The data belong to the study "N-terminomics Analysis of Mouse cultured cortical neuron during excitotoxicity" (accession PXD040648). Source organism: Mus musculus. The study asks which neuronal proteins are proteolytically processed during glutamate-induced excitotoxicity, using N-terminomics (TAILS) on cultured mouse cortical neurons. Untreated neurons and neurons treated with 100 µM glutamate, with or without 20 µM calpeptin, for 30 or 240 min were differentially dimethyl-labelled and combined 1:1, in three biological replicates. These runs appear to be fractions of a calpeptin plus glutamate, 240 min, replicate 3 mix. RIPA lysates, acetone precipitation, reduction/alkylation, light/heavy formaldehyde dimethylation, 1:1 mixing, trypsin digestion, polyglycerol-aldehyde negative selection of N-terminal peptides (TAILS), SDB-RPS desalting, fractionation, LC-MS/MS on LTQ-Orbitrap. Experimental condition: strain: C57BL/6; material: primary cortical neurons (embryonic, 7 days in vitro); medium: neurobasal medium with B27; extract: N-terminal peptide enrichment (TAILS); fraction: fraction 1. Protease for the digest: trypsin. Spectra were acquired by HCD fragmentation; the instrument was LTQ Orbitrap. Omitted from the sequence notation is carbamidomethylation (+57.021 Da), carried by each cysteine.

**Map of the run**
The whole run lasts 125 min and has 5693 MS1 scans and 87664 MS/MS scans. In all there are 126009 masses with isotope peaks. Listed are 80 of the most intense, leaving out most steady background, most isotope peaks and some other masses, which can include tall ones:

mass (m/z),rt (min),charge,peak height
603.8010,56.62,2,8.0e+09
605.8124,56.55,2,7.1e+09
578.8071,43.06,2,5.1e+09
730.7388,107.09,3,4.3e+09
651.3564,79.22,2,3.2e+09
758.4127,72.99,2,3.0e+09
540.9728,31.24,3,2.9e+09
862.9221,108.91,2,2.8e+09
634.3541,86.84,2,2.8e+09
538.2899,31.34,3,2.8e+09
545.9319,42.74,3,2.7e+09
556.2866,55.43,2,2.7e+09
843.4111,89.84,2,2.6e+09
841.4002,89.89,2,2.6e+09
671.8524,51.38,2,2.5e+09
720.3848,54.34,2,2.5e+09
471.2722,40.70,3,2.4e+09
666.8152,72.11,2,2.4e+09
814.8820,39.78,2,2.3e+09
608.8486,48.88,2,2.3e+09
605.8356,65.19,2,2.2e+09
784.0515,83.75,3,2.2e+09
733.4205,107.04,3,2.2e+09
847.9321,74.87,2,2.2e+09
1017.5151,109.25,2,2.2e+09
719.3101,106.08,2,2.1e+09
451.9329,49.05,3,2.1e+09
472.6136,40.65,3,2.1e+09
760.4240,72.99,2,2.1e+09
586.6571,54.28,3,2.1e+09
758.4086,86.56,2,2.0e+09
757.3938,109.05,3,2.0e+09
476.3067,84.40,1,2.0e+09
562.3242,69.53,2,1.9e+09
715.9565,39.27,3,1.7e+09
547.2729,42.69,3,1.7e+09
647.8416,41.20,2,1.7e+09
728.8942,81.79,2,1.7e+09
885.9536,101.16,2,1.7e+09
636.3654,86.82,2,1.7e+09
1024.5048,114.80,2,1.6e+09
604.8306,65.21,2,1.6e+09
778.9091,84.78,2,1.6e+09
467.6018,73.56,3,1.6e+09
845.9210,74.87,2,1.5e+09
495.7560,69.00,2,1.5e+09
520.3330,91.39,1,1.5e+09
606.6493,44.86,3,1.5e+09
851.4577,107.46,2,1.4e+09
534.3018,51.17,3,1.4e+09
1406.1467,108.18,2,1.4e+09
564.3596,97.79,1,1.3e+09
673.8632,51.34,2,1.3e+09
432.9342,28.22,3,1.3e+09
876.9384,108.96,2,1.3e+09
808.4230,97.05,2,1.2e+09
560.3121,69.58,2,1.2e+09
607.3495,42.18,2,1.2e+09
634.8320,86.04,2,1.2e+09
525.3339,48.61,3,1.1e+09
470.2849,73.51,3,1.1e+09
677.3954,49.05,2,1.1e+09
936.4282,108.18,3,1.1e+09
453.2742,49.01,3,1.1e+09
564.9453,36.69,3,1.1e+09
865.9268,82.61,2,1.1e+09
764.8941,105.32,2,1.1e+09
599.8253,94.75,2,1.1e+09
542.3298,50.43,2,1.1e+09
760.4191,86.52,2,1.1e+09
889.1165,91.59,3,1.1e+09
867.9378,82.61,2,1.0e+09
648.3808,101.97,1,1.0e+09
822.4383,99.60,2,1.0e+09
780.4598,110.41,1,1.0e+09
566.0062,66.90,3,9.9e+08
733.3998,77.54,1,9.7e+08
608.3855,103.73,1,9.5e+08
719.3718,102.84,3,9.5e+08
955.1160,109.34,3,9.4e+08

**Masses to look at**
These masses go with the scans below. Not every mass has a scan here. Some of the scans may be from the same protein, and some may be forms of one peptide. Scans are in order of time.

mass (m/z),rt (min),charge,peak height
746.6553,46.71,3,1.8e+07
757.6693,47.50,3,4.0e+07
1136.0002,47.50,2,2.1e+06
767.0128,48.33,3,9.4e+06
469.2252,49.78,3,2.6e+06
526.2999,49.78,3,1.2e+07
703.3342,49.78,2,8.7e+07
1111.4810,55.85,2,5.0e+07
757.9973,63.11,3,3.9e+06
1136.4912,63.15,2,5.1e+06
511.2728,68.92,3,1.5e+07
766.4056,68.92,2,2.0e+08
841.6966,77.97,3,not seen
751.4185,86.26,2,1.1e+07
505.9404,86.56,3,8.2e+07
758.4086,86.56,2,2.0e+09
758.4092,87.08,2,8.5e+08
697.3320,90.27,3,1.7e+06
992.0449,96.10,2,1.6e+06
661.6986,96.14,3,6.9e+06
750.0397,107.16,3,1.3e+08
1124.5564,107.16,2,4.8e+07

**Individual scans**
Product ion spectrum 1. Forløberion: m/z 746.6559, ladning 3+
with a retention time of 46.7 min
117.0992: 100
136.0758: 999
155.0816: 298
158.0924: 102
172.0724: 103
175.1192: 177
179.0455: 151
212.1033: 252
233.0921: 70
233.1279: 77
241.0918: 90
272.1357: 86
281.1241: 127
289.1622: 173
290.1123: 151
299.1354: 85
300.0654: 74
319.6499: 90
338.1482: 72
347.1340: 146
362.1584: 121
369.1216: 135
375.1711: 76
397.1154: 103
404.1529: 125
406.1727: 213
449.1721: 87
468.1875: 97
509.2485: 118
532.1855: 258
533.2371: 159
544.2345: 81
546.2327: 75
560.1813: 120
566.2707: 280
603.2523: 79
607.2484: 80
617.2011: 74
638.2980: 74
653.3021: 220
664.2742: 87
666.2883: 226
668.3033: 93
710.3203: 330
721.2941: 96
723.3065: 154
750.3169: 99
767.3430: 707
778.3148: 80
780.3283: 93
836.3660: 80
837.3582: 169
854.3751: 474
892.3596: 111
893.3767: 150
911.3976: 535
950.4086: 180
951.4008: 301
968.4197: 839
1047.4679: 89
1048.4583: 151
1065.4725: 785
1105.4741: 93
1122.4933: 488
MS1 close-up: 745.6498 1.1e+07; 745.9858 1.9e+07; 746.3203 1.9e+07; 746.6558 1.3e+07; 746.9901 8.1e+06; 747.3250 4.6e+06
Best hit: [Dimethyl:2H(4)]-NM[Oxidation]GGPYGGGNYGPGGSGGSGGYGGR
ID confidence: 0.90
Competing matches: none
Assigned peaks:
y1	175.1192
y3	289.1622
y5	509.2485
y6	566.2707
y7	653.3021
y8	710.3203
y9	767.3430
y10	854.3751
y11	911.3976
y12	968.4197
y13	1065.4725
y13++	533.2371
y14	1122.4933
b6	668.3033
y1-NH3	158.0924
y3-NH3	272.1357
y9-NH3	750.3169
y9-H2O++	375.1711
y10-H2O	836.3660
y10-NH3	837.3582
y12-H2O	950.4086
y12-NH3	951.4008
y13-H2O	1047.4679
y14-NH3	1105.4741
internal GP	155.0816
internal GN	172.0724
internal GGP	212.1033
internal PGGS	299.1354
internal PYGGGN	546.2327
immonium Y	136.0758

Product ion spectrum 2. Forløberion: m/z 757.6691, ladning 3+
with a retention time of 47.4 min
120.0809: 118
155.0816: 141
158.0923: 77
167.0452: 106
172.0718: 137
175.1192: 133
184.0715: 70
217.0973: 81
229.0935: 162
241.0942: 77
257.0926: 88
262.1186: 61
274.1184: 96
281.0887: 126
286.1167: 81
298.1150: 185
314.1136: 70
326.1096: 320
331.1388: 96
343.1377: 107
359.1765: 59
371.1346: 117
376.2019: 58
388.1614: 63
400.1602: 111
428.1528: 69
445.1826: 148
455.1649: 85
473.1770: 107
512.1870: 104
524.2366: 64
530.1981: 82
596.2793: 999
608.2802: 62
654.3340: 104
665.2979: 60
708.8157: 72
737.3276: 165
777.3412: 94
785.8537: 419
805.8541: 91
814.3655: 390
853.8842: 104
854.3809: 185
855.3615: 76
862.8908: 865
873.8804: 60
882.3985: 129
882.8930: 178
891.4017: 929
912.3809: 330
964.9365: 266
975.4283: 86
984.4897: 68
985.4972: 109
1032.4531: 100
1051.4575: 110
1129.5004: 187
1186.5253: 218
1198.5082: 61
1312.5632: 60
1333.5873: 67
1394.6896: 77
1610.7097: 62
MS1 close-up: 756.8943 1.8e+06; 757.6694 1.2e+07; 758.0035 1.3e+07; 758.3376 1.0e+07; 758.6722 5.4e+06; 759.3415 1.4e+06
Best hit: GGGGNFGPGPGSNFRGGSDGYGSGR
ID confidence: 0.99
Competing matches: none
Assigned peaks:
y1	175.1192
y6	596.2793
y10	912.3809
y12++	608.2802
y13++	665.2979
y16++	785.8537
y17++	814.3655
y18++	862.8908
y19++	891.4017
y20++	964.9365
b3	172.0718
b4	229.0935
b5	343.1377
y1-NH3	158.0923
y11-NH3	1051.4575
y13-NH3	1312.5632
y16-NH3++	777.3412
y17-NH3	1610.7097
y17-NH3++	805.8541
y18-H2O++	853.8842
y18-NH3++	854.3809
y19-H2O++	882.3985
y19-NH3++	882.8930
b5-NH3	326.1096
b6-NH3	473.1770
b7-NH3	530.1981
internal GP	155.0816
internal NF	262.1186
internal GGGN	286.1167
immonium F	120.0809

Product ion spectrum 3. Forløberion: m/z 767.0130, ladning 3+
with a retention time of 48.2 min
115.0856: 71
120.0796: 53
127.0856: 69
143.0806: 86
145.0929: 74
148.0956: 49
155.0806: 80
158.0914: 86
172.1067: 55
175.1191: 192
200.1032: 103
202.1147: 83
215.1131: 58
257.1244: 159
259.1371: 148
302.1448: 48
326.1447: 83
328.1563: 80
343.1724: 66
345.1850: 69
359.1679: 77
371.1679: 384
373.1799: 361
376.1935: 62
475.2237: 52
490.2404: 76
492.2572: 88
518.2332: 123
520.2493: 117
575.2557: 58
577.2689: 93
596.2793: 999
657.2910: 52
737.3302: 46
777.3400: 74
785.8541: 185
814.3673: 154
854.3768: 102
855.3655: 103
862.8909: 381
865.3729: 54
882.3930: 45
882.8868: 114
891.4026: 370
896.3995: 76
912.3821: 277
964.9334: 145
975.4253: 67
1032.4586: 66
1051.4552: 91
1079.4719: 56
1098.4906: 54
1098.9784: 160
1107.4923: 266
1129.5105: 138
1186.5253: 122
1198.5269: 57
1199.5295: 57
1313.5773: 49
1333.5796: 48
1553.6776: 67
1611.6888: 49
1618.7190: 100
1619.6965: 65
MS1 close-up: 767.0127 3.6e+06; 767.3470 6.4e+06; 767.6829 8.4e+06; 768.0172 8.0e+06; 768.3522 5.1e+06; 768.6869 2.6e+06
Relative to scan 2, the neutral mass is about 28.03 Da heavier. Shared peaks include that scan's y1, y6, y10, y16++, y17++, y18++, y19++ and y20++. Moved by the same mass: scan 2's b3 to 200.1032, b4 to 257.1244, b5 to 371.1679.
Best hit: [Dimethyl]-GGGGNFGPGPGSNFRGGSDGYGSGR
ID confidence: 0.90
Competing matches: none
Assigned peaks:
y1	175.1191
y4	376.1935
y6	596.2793
y9	855.3655
y10	912.3821
y15++	737.3302
y16++	785.8541
y17++	814.3673
y18++	862.8909
y19++	891.4026
y20++	964.9334
y24++	1107.4923
b2	143.0806
b3	200.1032
b4	257.1244
b5	371.1679
b6	518.2332
b7	575.2557
y1-NH3	158.0914
y2-NH3	215.1131
y3-NH3	302.1448
y4-NH3	359.1679
y11-NH3	1051.4552
y12-NH3	1198.5269
y16-NH3	1553.6776
y16-NH3++	777.3400
y18-NH3++	854.3768
y19-H2O++	882.3930
y19-NH3++	882.8868
y24-H2O++	1098.4906
y24-NH3++	1098.9784
a2	115.0856
a3	172.1067
a5	343.1724
a6	490.2404
internal GP-CO	127.0856
internal GP	155.0806
immonium F	120.0796
y12-NH3 M+1	1199.5295

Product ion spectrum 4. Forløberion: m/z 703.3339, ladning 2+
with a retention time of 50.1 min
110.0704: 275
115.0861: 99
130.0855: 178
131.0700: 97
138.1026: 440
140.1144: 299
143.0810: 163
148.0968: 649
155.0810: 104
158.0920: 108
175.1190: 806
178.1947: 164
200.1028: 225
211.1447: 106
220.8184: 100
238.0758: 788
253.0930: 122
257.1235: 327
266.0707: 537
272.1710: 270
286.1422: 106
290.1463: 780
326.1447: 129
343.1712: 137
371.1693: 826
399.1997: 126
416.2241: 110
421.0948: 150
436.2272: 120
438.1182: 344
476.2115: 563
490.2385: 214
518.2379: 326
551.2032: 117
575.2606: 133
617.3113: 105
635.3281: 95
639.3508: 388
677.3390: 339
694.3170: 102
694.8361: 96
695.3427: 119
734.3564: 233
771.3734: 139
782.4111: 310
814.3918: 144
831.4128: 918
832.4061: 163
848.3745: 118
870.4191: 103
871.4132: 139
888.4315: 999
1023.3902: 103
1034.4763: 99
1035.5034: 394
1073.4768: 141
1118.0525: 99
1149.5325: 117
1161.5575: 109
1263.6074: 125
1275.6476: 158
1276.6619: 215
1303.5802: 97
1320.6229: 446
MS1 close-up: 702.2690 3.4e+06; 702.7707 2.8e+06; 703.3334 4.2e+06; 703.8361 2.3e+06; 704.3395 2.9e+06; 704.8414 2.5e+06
Against scan 3, this peptide measures about 893.36 Da lighter. Shared peaks include scan 3's b2, b3, b4, b5, b6, b7 and y1.
Best hit: [Dimethyl]-GGGGNFGPGPGSNFR
ID confidence: 0.90
Competing matches: none
Assigned peaks:
y1	175.1190
y3	436.2272
y6	677.3390
y7	734.3564
y8	831.4128
y9	888.4315
y10	1035.5034
y11	1149.5325
y13	1263.6074
y14	1320.6229
b2	143.0810
b3	200.1028
b4	257.1235
b5	371.1693
b6	518.2379
b7	575.2606
y1-NH3	158.0920
y8-NH3	814.3918
y9-H2O	870.4191
y9-NH3	871.4132
y14-NH3	1303.5802
a2	115.0861
a5	343.1712
a6	490.2385
precursor-H2O++	694.3170
internal GP	155.0810

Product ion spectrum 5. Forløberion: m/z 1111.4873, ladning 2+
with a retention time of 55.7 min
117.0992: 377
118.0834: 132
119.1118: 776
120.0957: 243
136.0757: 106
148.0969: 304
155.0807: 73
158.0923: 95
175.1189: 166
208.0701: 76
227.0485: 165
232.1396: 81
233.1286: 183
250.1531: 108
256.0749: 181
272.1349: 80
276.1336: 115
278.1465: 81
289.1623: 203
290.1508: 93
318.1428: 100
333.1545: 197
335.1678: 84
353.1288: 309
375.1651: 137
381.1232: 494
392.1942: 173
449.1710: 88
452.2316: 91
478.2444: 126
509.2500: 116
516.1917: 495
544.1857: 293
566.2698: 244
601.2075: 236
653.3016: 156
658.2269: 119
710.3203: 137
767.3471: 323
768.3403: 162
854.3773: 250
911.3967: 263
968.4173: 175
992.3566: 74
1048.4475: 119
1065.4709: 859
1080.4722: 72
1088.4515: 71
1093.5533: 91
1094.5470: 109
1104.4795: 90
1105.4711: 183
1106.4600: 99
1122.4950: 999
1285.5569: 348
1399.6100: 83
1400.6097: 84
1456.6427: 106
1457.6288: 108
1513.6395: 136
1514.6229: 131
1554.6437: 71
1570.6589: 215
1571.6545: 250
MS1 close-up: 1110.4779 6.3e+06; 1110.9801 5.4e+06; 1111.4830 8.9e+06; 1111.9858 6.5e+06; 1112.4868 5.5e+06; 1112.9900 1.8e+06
Against scan 1, this peptide measures about 15.99 Da lighter. Recurring here: scan 1's y7, y8, y9, y10, y11, y12, y13 and y14.
Best hit: [Dimethyl:2H(4)]-NMGGPYGGGNYGPGGSGGSGGYGGR
ID confidence: 0.90
Competing matches: none
Assigned peaks:
y1	175.1189
y2	232.1396
y3	289.1623
y4	452.2316
y5	509.2500
y6	566.2698
y7	653.3016
y8	710.3203
y9	767.3471
y10	854.3773
y11	911.3967
y12	968.4173
y13	1065.4709
y14	1122.4950
y15	1285.5569
y16	1399.6100
y17	1456.6427
y18	1513.6395
y19	1570.6589
b2	278.1465
b3	335.1678
b4	392.1942
y1-NH3	158.0923
y3-NH3	272.1349
y13-NH3	1048.4475
y14-H2O	1104.4795
y14-NH3	1105.4711
b3-NH3	318.1428
b4-NH3	375.1651
a1	119.1118
a2	250.1531
internal GP	155.0807
immonium Y	136.0757
y16 M+1	1400.6097
y19 M+1	1571.6545

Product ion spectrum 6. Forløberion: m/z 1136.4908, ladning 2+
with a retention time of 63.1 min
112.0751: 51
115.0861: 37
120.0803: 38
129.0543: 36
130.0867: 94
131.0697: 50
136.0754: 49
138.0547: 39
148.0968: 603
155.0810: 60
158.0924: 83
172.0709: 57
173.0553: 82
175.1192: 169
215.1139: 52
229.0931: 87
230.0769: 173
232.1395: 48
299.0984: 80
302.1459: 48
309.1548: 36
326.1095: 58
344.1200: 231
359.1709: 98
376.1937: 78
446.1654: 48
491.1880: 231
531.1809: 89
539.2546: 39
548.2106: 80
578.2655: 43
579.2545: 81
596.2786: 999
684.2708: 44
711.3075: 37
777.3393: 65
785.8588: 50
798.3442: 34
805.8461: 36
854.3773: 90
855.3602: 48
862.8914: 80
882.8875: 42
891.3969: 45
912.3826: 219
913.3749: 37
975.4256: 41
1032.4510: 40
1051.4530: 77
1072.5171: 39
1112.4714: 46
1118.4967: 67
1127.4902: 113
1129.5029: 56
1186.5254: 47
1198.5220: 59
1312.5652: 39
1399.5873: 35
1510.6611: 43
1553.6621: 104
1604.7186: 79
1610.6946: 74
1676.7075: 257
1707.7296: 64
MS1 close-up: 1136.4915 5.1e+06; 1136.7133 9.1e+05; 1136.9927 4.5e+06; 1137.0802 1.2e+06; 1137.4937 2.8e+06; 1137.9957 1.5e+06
Relative to scan 2, the neutral mass is about 0.98 Da heavier. The peaks in common include scan 2's b3, b4, y1, y6, y10, y16++, y18++ and y19++. Moved by the same mass: scan 2's b5 to 344.1200.
Best hit: GGGGN[Deamidated]FGPGPGSNFRGGSDGYGSGR
ID confidence: 0.95
Competing matches: none
Assigned peaks:
y1	175.1192
y2	232.1395
y4	376.1937
y5	539.2546
y6	596.2786
y7	711.3075
y8	798.3442
y9	855.3602
y10	912.3826
y16++	785.8588
y18++	862.8914
y19++	891.3969
b3	172.0709
b4	229.0931
b5	344.1200
b6	491.1880
b7	548.2106
b19	1676.7075
y1-NH3	158.0924
y2-NH3	215.1139
y3-NH3	302.1459
y4-NH3	359.1709
y6-H2O	578.2655
y6-NH3	579.2545
y11-NH3	1051.4530
y12-NH3	1198.5220
y13-NH3	1312.5652
y16-NH3	1553.6621
y16-NH3++	777.3393
y17-NH3	1610.6946
y17-NH3++	805.8461
y18-NH3++	854.3773
y19-NH3++	882.8875
b5-H2O	326.1095
b7-NH3	531.1809
b9-H2O	684.2708
precursor-H2O++	1127.4902
internal GP	155.0810
internal GN[Deamidated]	173.0553
internal GGN[Deamidated]	230.0769
internal GPGP	309.1548
immonium F	120.0803
immonium Y	136.0754

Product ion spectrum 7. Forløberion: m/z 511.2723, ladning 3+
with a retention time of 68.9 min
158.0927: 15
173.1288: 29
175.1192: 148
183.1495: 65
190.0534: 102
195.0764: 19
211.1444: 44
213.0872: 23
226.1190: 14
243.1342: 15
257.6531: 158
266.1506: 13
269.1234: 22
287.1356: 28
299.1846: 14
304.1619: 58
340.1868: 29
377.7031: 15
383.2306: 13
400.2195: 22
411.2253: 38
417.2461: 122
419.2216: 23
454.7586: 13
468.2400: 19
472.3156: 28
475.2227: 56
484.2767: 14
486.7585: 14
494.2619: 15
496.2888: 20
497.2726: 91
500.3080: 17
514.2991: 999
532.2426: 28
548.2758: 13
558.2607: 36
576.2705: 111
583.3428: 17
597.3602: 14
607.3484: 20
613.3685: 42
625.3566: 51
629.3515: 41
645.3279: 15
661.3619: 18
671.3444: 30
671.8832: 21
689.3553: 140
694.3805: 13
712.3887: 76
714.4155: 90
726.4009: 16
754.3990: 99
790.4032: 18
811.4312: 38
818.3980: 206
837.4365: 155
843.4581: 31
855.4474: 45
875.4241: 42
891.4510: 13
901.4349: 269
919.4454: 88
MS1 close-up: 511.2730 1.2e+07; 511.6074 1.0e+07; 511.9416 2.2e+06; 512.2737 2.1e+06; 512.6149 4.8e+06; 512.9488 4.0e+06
Best hit: M[Oxidation]EK[Butyryl]TLETVPLER
ID confidence: 0.90
Competing matches: none
Assigned peaks:
y1	175.1192
y2	304.1619
y3	417.2461
y4	514.2991
y4++	257.6531
y5	613.3685
y6	714.4155
y7	843.4581
b3	475.2227
b4	576.2705
b5	689.3553
b6	818.3980
b7	919.4454
y1-NH3	158.0927
y2-NH3	287.1356
y3-NH3	400.2195
y4-H2O	496.2888
y4-NH3	497.2726
b2-CH4SO	213.0872
b3-CH4SO	411.2253
b4-H2O	558.2607
b5-CH4SO	625.3566
b5-H2O	671.3444
b6-CH4SO	754.3990
b7-CH4SO	855.4474
b7-H2O	901.4349
a4	548.2758
a5	661.3619
a6	790.4032
a7	891.4510
internal PL-CO	183.1495
internal PL	211.1444
internal LE	243.1342
internal PLE	340.1868

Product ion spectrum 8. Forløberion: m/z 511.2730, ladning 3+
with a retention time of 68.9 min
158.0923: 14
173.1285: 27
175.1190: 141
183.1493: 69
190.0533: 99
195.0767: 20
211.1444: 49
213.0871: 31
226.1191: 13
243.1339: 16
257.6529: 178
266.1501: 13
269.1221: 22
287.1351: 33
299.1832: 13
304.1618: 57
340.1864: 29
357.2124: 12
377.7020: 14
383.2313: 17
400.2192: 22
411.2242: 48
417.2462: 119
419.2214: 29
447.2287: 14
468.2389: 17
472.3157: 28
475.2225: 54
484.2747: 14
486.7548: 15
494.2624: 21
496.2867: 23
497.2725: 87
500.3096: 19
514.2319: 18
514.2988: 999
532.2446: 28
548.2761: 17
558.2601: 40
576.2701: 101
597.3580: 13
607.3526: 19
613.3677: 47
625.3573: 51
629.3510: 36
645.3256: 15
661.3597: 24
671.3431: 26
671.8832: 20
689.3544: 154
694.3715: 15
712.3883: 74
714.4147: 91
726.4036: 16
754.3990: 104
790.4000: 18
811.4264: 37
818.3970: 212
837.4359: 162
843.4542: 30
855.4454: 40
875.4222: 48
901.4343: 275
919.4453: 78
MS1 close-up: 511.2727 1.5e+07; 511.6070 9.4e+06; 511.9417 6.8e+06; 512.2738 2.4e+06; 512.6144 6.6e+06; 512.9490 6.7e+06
The same precursor as scan 7 and at about the same time. The peaks in common include that scan's y1, y2, y3, y4, y4++, y5, y6 and y7.
Best hit: M[Oxidation]EK[Butyryl]TLETVPLER
ID confidence: 0.85
Competing matches: none
Assigned peaks:
y1	175.1190
y2	304.1618
y3	417.2462
y4	514.2988
y4++	257.6529
y5	613.3677
y6	714.4147
y7	843.4542
b3	475.2225
b4	576.2701
b5	689.3544
b6	818.3970
b7	919.4453
y1-NH3	158.0923
y2-NH3	287.1351
y3-NH3	400.2192
y4-H2O	496.2867
y4-NH3	497.2725
b2-CH4SO	213.0871
b3-CH4SO	411.2242
b4-H2O	558.2601
b5-CH4SO	625.3573
b5-H2O	671.3431
b6-CH4SO	754.3990
b7-CH4SO	855.4454
b7-H2O	901.4343
a3	447.2287
a4	548.2761
a5	661.3597
a6	790.4000
internal PL-CO	183.1493
internal PL	211.1444
internal LE	243.1339
internal PLE	340.1864

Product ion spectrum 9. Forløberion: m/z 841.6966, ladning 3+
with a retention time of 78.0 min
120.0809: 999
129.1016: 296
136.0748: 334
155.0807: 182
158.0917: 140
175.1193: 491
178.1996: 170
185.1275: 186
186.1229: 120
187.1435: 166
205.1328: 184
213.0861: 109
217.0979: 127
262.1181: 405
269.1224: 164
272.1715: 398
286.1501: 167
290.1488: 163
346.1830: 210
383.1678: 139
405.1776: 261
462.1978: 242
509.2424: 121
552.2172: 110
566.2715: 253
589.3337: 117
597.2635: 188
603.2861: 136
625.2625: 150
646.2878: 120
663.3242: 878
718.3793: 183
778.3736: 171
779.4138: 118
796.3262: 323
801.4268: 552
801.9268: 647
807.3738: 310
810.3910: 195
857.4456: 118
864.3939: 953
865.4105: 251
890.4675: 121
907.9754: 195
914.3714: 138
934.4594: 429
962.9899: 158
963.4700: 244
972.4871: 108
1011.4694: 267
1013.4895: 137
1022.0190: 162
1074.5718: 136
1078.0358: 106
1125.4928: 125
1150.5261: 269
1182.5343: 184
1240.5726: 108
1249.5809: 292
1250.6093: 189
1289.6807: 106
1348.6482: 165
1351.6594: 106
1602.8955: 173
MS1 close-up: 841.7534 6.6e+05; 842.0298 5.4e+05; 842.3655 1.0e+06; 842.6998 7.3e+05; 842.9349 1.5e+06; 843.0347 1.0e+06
Best hit: [Dimethyl]-GFGDGYNGYGGGPGGGNFGGSPGYGGGR
ID confidence: 0.90
Competing matches: none
Assigned peaks:
y1	175.1193
y4	346.1830
y5	509.2424
y6	566.2715
y7	663.3242
y9	807.3738
y10	864.3939
y11	1011.4694
y12	1125.4928
y13	1182.5343
b3	290.1488
b4	405.1776
b5	462.1978
b6	625.2625
b8	796.3262
y1-NH3	158.0917
y7-NH3	646.2878
a2	205.1328
a6	597.2635
internal GP	155.0807
internal NF	262.1181
internal GGGP	269.1224
internal PGGGN	383.1678
immonium F	120.0809
immonium Y	136.0748

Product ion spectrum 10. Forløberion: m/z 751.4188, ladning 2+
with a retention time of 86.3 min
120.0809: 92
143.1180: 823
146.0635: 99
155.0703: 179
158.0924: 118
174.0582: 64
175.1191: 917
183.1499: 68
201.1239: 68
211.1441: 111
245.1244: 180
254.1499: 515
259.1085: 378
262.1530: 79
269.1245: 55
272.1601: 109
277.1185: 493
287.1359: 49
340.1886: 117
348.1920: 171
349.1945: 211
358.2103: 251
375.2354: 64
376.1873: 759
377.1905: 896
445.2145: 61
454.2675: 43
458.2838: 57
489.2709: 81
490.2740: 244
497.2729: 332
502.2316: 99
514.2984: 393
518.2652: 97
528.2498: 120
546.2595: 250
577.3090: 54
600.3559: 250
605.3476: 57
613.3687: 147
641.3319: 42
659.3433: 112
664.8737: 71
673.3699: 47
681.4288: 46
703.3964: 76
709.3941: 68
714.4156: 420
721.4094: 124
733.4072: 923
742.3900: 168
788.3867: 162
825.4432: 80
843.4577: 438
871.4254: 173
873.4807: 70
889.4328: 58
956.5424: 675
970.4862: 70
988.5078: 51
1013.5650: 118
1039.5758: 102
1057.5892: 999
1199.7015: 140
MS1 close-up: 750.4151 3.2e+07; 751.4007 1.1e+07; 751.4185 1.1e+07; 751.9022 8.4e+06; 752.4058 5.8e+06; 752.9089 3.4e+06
Relative to scan 7, the neutral mass is about 29.97 Da lighter. Shared peaks include scan 7's y1, y4, y5, y6 and y7.
Best hit: [Dimethyl]-MEK[Dimethyl]TLETVPLER
ID confidence: 0.90
Competing matches: none
Assigned peaks:
y1	175.1191
y4	514.2984
y5	613.3687
y6	714.4156
y7	843.4577
y8	956.5424
y9	1057.5892
y1-NH3	158.0924
y2-NH3	287.1359
y4-NH3	497.2729
y6-NH3++	349.1945
y7-H2O	825.4432
y9-H2O	1039.5758
internal PLE	340.1886

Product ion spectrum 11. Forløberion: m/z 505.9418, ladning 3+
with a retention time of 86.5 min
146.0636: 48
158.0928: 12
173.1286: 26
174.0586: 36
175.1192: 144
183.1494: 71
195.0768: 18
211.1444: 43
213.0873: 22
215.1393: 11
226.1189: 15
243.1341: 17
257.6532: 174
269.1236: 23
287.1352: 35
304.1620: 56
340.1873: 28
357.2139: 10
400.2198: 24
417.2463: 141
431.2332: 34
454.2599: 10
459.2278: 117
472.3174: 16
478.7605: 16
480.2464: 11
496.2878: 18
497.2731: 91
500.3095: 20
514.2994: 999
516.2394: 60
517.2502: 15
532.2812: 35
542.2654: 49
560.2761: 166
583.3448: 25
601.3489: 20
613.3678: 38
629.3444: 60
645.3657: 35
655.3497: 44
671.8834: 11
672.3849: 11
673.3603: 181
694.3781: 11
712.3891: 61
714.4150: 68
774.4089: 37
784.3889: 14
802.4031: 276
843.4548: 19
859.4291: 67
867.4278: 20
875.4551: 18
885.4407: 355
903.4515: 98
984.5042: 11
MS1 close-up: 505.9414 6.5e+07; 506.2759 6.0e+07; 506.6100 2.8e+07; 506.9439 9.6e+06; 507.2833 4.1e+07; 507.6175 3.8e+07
Relative to scan 7, this peptide measures about 15.99 Da lighter. The peaks in common include that scan's y1, y2, y3, y4, y4++, y5, y6 and y7. Shifted by that mass: scan 7's b3 to 459.2278, b4 to 560.2761, b5 to 673.3603, b6 to 802.4031, b7 to 903.4515.
Best hit: MEK[Butyryl]TLETVPLER
ID confidence: 0.75
Competing matches: none
Assigned peaks:
y1	175.1192
y2	304.1620
y3	417.2463
y4	514.2994
y4++	257.6532
y5	613.3678
y6	714.4150
y7	843.4548
b3	459.2278
b4	560.2761
b5	673.3603
b6	802.4031
b7	903.4515
y1-NH3	158.0928
y2-NH3	287.1352
y3-NH3	400.2198
y4-H2O	496.2878
y4-NH3	497.2731
b4-H2O	542.2654
b5-H2O	655.3497
b6-H2O	784.3889
b7-H2O	885.4407
b8-H2O	984.5042
a3	431.2332
a4	532.2812
a5	645.3657
a6	774.4089
a7	875.4551
internal PL-CO	183.1494
internal PL	211.1444
internal TL	215.1393
internal LE	243.1341
internal PLE	340.1873

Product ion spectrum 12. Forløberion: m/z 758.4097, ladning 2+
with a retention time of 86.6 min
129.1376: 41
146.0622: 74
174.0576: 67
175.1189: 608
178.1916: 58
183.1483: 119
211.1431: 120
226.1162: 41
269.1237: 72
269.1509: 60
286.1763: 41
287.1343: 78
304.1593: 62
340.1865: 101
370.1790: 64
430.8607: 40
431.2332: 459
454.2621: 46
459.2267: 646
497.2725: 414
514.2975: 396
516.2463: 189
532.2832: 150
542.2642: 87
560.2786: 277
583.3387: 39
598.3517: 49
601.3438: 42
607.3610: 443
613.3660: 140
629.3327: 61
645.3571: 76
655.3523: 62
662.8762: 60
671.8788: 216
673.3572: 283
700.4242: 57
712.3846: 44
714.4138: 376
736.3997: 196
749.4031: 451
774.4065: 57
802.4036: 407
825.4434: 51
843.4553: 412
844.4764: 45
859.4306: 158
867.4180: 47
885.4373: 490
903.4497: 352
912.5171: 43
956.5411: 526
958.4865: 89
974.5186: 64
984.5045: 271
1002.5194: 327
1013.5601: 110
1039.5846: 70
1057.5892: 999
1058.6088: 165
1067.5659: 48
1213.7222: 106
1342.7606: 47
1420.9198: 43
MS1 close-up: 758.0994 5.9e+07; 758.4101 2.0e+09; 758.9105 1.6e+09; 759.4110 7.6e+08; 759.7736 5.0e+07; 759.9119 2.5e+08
Relative to scan 7, this peptide measures about 15.99 Da lighter. The peaks in common include scan 7's y1, y2, y4, y5, y6 and y7. Shifted by that mass: scan 7's b3 to 459.2267, b4 to 560.2786, b5 to 673.3572, b6 to 802.4036, b7 to 903.4497.
Best hit: MEK[Butyryl]TLETVPLER
ID confidence: 0.85
Competing matches: none
Assigned peaks:
y1	175.1189
y2	304.1593
y4	514.2975
y5	613.3660
y6	714.4138
y7	843.4553
y8	956.5411
y9	1057.5892
b3	459.2267
b4	560.2786
b5	673.3572
b6	802.4036
b7	903.4497
b8	1002.5194
y2-NH3	287.1343
y4-NH3	497.2725
y7-H2O	825.4434
y9-H2O	1039.5846
b4-H2O	542.2642
b5-H2O	655.3523
b7-H2O	885.4373
b8-H2O	984.5045
a3	431.2332
a4	532.2832
a6	774.4065
a8	974.5186
precursor-H2O++	749.4031
internal PL-CO	183.1483
internal PL	211.1431
internal PLE	340.1865

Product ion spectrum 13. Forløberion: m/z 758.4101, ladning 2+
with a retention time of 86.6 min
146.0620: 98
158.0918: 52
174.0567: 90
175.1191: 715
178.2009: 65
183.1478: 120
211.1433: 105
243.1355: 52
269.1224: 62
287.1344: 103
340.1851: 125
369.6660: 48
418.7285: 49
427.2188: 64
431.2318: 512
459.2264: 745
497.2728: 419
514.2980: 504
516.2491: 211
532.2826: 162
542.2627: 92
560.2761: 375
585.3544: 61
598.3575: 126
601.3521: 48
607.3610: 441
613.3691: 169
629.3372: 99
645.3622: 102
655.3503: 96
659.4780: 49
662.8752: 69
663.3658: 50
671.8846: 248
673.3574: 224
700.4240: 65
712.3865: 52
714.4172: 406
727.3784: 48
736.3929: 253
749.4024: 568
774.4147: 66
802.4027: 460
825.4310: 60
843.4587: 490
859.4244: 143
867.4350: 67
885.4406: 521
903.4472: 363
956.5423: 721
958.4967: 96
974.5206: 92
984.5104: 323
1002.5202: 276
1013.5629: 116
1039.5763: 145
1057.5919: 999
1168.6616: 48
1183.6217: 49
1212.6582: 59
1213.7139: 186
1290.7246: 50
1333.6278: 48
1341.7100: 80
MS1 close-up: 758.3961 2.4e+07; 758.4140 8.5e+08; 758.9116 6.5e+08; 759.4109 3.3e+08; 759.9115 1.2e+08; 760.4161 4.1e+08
The same precursor as scan 12 and at about the same time. The peaks in common include that scan's b8, y1, y4, y5, y6, y7, y8 and y9.
Best hit: MEK[Butyryl]TLETVPLER
ID confidence: 0.55
Competing matches: none
Assigned peaks:
y1	175.1191
y4	514.2980
y5	613.3691
y6	714.4172
y7	843.4587
y8	956.5423
y9	1057.5919
b3	459.2264
b4	560.2761
b5	673.3574
b6	802.4027
b7	903.4472
b8	1002.5202
b10	1212.6582
b11	1341.7100
y1-NH3	158.0918
y2-NH3	287.1344
y4-NH3	497.2728
y9-H2O	1039.5763
b4-H2O	542.2627
b5-H2O	655.3503
b7-H2O	885.4406
b8-H2O	984.5104
a3	431.2318
a4	532.2826
a5	645.3622
a8	974.5206
precursor-H2O++	749.4024
internal PL-CO	183.1478
internal PL	211.1433
internal LE	243.1355
internal PLE	340.1851
internal ETVP	427.2188

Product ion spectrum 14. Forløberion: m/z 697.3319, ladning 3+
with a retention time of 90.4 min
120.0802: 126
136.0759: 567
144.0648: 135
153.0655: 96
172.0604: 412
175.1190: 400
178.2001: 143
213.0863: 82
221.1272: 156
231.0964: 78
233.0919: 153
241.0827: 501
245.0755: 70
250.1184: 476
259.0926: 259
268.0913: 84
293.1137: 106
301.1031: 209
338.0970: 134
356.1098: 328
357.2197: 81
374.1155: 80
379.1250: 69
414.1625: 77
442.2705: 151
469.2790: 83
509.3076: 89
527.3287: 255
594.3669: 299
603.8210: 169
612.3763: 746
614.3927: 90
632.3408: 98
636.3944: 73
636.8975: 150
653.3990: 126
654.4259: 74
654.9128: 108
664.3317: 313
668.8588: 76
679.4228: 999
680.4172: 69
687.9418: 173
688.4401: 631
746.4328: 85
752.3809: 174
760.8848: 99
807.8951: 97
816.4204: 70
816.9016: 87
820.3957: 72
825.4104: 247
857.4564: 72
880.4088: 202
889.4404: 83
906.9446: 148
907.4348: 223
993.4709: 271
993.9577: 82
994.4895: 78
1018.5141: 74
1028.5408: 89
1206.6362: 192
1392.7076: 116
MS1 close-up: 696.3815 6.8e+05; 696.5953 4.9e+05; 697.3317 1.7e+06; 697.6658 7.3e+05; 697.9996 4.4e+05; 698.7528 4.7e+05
Best hit: NYYEQWGK[Dimethyl]LTDCVVMR
ID confidence: 0.90
Competing matches: none
Assigned peaks:
y1	175.1190
y5	664.3317
y7	880.4088
y8	993.4709
y10	1206.6362
y10++	603.8210
y11	1392.7076
y12++	760.8848
y13++	825.4104
y14++	906.9446
y12-NH3++	752.3809
y13-H2O++	816.4204
y13-NH3++	816.9016
a2	250.1184
immonium Y	136.0759

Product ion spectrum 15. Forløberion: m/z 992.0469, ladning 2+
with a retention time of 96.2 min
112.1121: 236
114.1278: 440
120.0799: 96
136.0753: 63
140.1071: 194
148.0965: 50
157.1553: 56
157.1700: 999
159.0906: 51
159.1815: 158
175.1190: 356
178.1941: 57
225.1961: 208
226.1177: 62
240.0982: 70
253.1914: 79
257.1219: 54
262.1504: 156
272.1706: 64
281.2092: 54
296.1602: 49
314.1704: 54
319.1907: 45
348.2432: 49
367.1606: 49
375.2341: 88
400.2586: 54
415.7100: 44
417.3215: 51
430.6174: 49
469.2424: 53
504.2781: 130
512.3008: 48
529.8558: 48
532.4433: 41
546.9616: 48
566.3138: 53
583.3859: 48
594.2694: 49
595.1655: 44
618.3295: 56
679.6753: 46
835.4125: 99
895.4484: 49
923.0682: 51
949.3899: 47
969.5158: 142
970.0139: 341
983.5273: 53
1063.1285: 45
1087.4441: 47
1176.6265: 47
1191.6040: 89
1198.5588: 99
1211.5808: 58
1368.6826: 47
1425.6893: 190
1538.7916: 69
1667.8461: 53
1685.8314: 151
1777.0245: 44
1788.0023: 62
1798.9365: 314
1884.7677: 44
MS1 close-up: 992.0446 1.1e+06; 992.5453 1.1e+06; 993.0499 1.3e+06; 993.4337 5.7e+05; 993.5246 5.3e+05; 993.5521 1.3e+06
Best hit: [Dimethyl]-K[Dimethyl]LFIGGLSFETTEESLR
ID confidence: 0.90
Competing matches: none
Assigned peaks:
y1	175.1190
y3	375.2341
y4	504.2781
y7	835.4125
y10	1198.5588
y12	1368.6826
y13	1425.6893
y14	1538.7916
y15	1685.8314
y16	1798.9365
y15-H2O	1667.8461
a1	157.1700
a3	417.3215
precursor-NH3++	983.5273
immonium F	120.0799

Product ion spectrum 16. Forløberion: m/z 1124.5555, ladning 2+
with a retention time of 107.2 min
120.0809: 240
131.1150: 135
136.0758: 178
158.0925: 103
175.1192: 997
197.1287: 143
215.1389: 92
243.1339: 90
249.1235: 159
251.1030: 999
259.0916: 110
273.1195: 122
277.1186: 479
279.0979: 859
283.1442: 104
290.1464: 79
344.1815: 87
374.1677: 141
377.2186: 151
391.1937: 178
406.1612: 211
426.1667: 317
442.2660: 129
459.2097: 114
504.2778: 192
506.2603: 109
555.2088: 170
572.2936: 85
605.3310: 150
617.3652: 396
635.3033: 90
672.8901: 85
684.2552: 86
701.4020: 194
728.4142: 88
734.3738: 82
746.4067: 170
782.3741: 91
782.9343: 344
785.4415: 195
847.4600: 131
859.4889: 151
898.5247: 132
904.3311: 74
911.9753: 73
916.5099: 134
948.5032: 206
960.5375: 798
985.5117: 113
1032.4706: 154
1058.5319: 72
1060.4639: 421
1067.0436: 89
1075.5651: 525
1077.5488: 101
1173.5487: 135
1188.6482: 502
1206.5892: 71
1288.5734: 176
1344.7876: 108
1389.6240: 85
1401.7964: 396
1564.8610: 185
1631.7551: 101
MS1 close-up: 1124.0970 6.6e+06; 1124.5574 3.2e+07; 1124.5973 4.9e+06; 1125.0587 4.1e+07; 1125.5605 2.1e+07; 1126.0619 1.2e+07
Best hit: DYFEEYGK[Dimethyl]IDTIEIITDR
ID confidence: 0.90
Competing matches: none
Assigned peaks:
y1	175.1192
y2	290.1464
y3	391.1937
y4	504.2778
y5	617.3652
y6	746.4067
y7	859.4889
y8	960.5375
y9	1075.5651
y10	1188.6482
y11	1344.7876
y11++	672.8901
y12	1401.7964
y12++	701.4020
y13	1564.8610
y13++	782.9343
y14++	847.4600
y15++	911.9753
y16++	985.5117
y17++	1067.0436
b2	279.0979
b3	426.1667
b4	555.2088
b5	684.2552
b7	904.3311
b8	1060.4639
b9	1173.5487
b10	1288.5734
b11	1389.6240
b13	1631.7551
y1-NH3	158.0925
y2-NH3	273.1195
y3-NH3	374.1677
y9-NH3	1058.5319
a2	251.1030
a8	1032.4706
internal TI-H2O	197.1287
internal TI	215.1389
internal IE	243.1339
internal FE-CO	249.1235
internal EE	259.0916
internal FE	277.1186
internal TIE	344.1815
internal YGK[Dimethyl]	377.2186
internal FEE	406.1612
internal GK[Dimethyl]ID	442.2660
internal DTIE	459.2097
internal EYGK[Dimethyl]	506.2603
immonium F	120.0809
immonium Y	136.0758

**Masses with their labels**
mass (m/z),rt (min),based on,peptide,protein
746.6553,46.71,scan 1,[Dimethyl:2H(4)]-NM[Oxidation]GGPYGGGNYGPGGSGGSGGYGGR,Hnrnpa2b1
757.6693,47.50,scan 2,GGGGNFGPGPGSNFRGGSDGYGSGR,Hnrnpa2b1
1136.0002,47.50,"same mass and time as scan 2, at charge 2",GGGGNFGPGPGSNFRGGSDGYGSGR,Hnrnpa2b1
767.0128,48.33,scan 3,[Dimethyl]-GGGGNFGPGPGSNFRGGSDGYGSGR,Hnrnpa2b1
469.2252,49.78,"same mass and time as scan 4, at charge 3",[Dimethyl]-GGGGNFGPGPGSNFR,Hnrnpa2b1
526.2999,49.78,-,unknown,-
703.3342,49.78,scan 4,[Dimethyl]-GGGGNFGPGPGSNFR,Hnrnpa2b1
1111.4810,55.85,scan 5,[Dimethyl:2H(4)]-NMGGPYGGGNYGPGGSGGSGGYGGR,Hnrnpa2b1
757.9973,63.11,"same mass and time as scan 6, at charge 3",GGGGN[Deamidated]FGPGPGSNFRGGSDGYGSGR,Hnrnpa2b1
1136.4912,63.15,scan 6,GGGGN[Deamidated]FGPGPGSNFRGGSDGYGSGR,Hnrnpa2b1
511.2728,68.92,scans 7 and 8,M[Oxidation]EK[Butyryl]TLETVPLER,Hnrnpa2b1
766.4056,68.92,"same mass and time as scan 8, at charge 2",M[Oxidation]EK[Butyryl]TLETVPLER,Hnrnpa2b1
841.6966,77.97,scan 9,[Dimethyl]-GFGDGYNGYGGGPGGGNFGGSPGYGGGR,Hnrnpa2b1
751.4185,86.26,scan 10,[Dimethyl]-MEK[Dimethyl]TLETVPLER,Hnrnpa2b1
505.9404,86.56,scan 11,MEK[Butyryl]TLETVPLER (uncertain),"Hnrnpa2b1, if the peptide is right"
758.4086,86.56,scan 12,MEK[Butyryl]TLETVPLER,Hnrnpa2b1
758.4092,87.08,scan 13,MEK[Butyryl]TLETVPLER (uncertain),"Hnrnpa2b1, if the peptide is right"
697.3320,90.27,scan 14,NYYEQWGK[Dimethyl]LTDCVVMR,Hnrnpa2b1
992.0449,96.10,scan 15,[Dimethyl]-K[Dimethyl]LFIGGLSFETTEESLR,Hnrnpa2b1
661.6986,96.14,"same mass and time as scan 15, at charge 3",[Dimethyl]-K[Dimethyl]LFIGGLSFETTEESLR,Hnrnpa2b1
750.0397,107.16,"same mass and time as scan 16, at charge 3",DYFEEYGK[Dimethyl]IDTIEIITDR,Hnrnpa2b1
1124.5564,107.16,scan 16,DYFEEYGK[Dimethyl]IDTIEIITDR,Hnrnpa2b1

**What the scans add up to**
- Scans 1, 2, 3, 4, 5, 6, 7, 8, 9, 10, 12, 14, 15 and 16: 8 peptides of Heterogeneous nuclear ribonucleoproteins A2/B1 (Hnrnpa2b1, O88569). These scans cover residues 1-12, 22-54, 130-147, 214-266 and 326-350 of its 353 residues. Scans 11 and 13 may belong here too.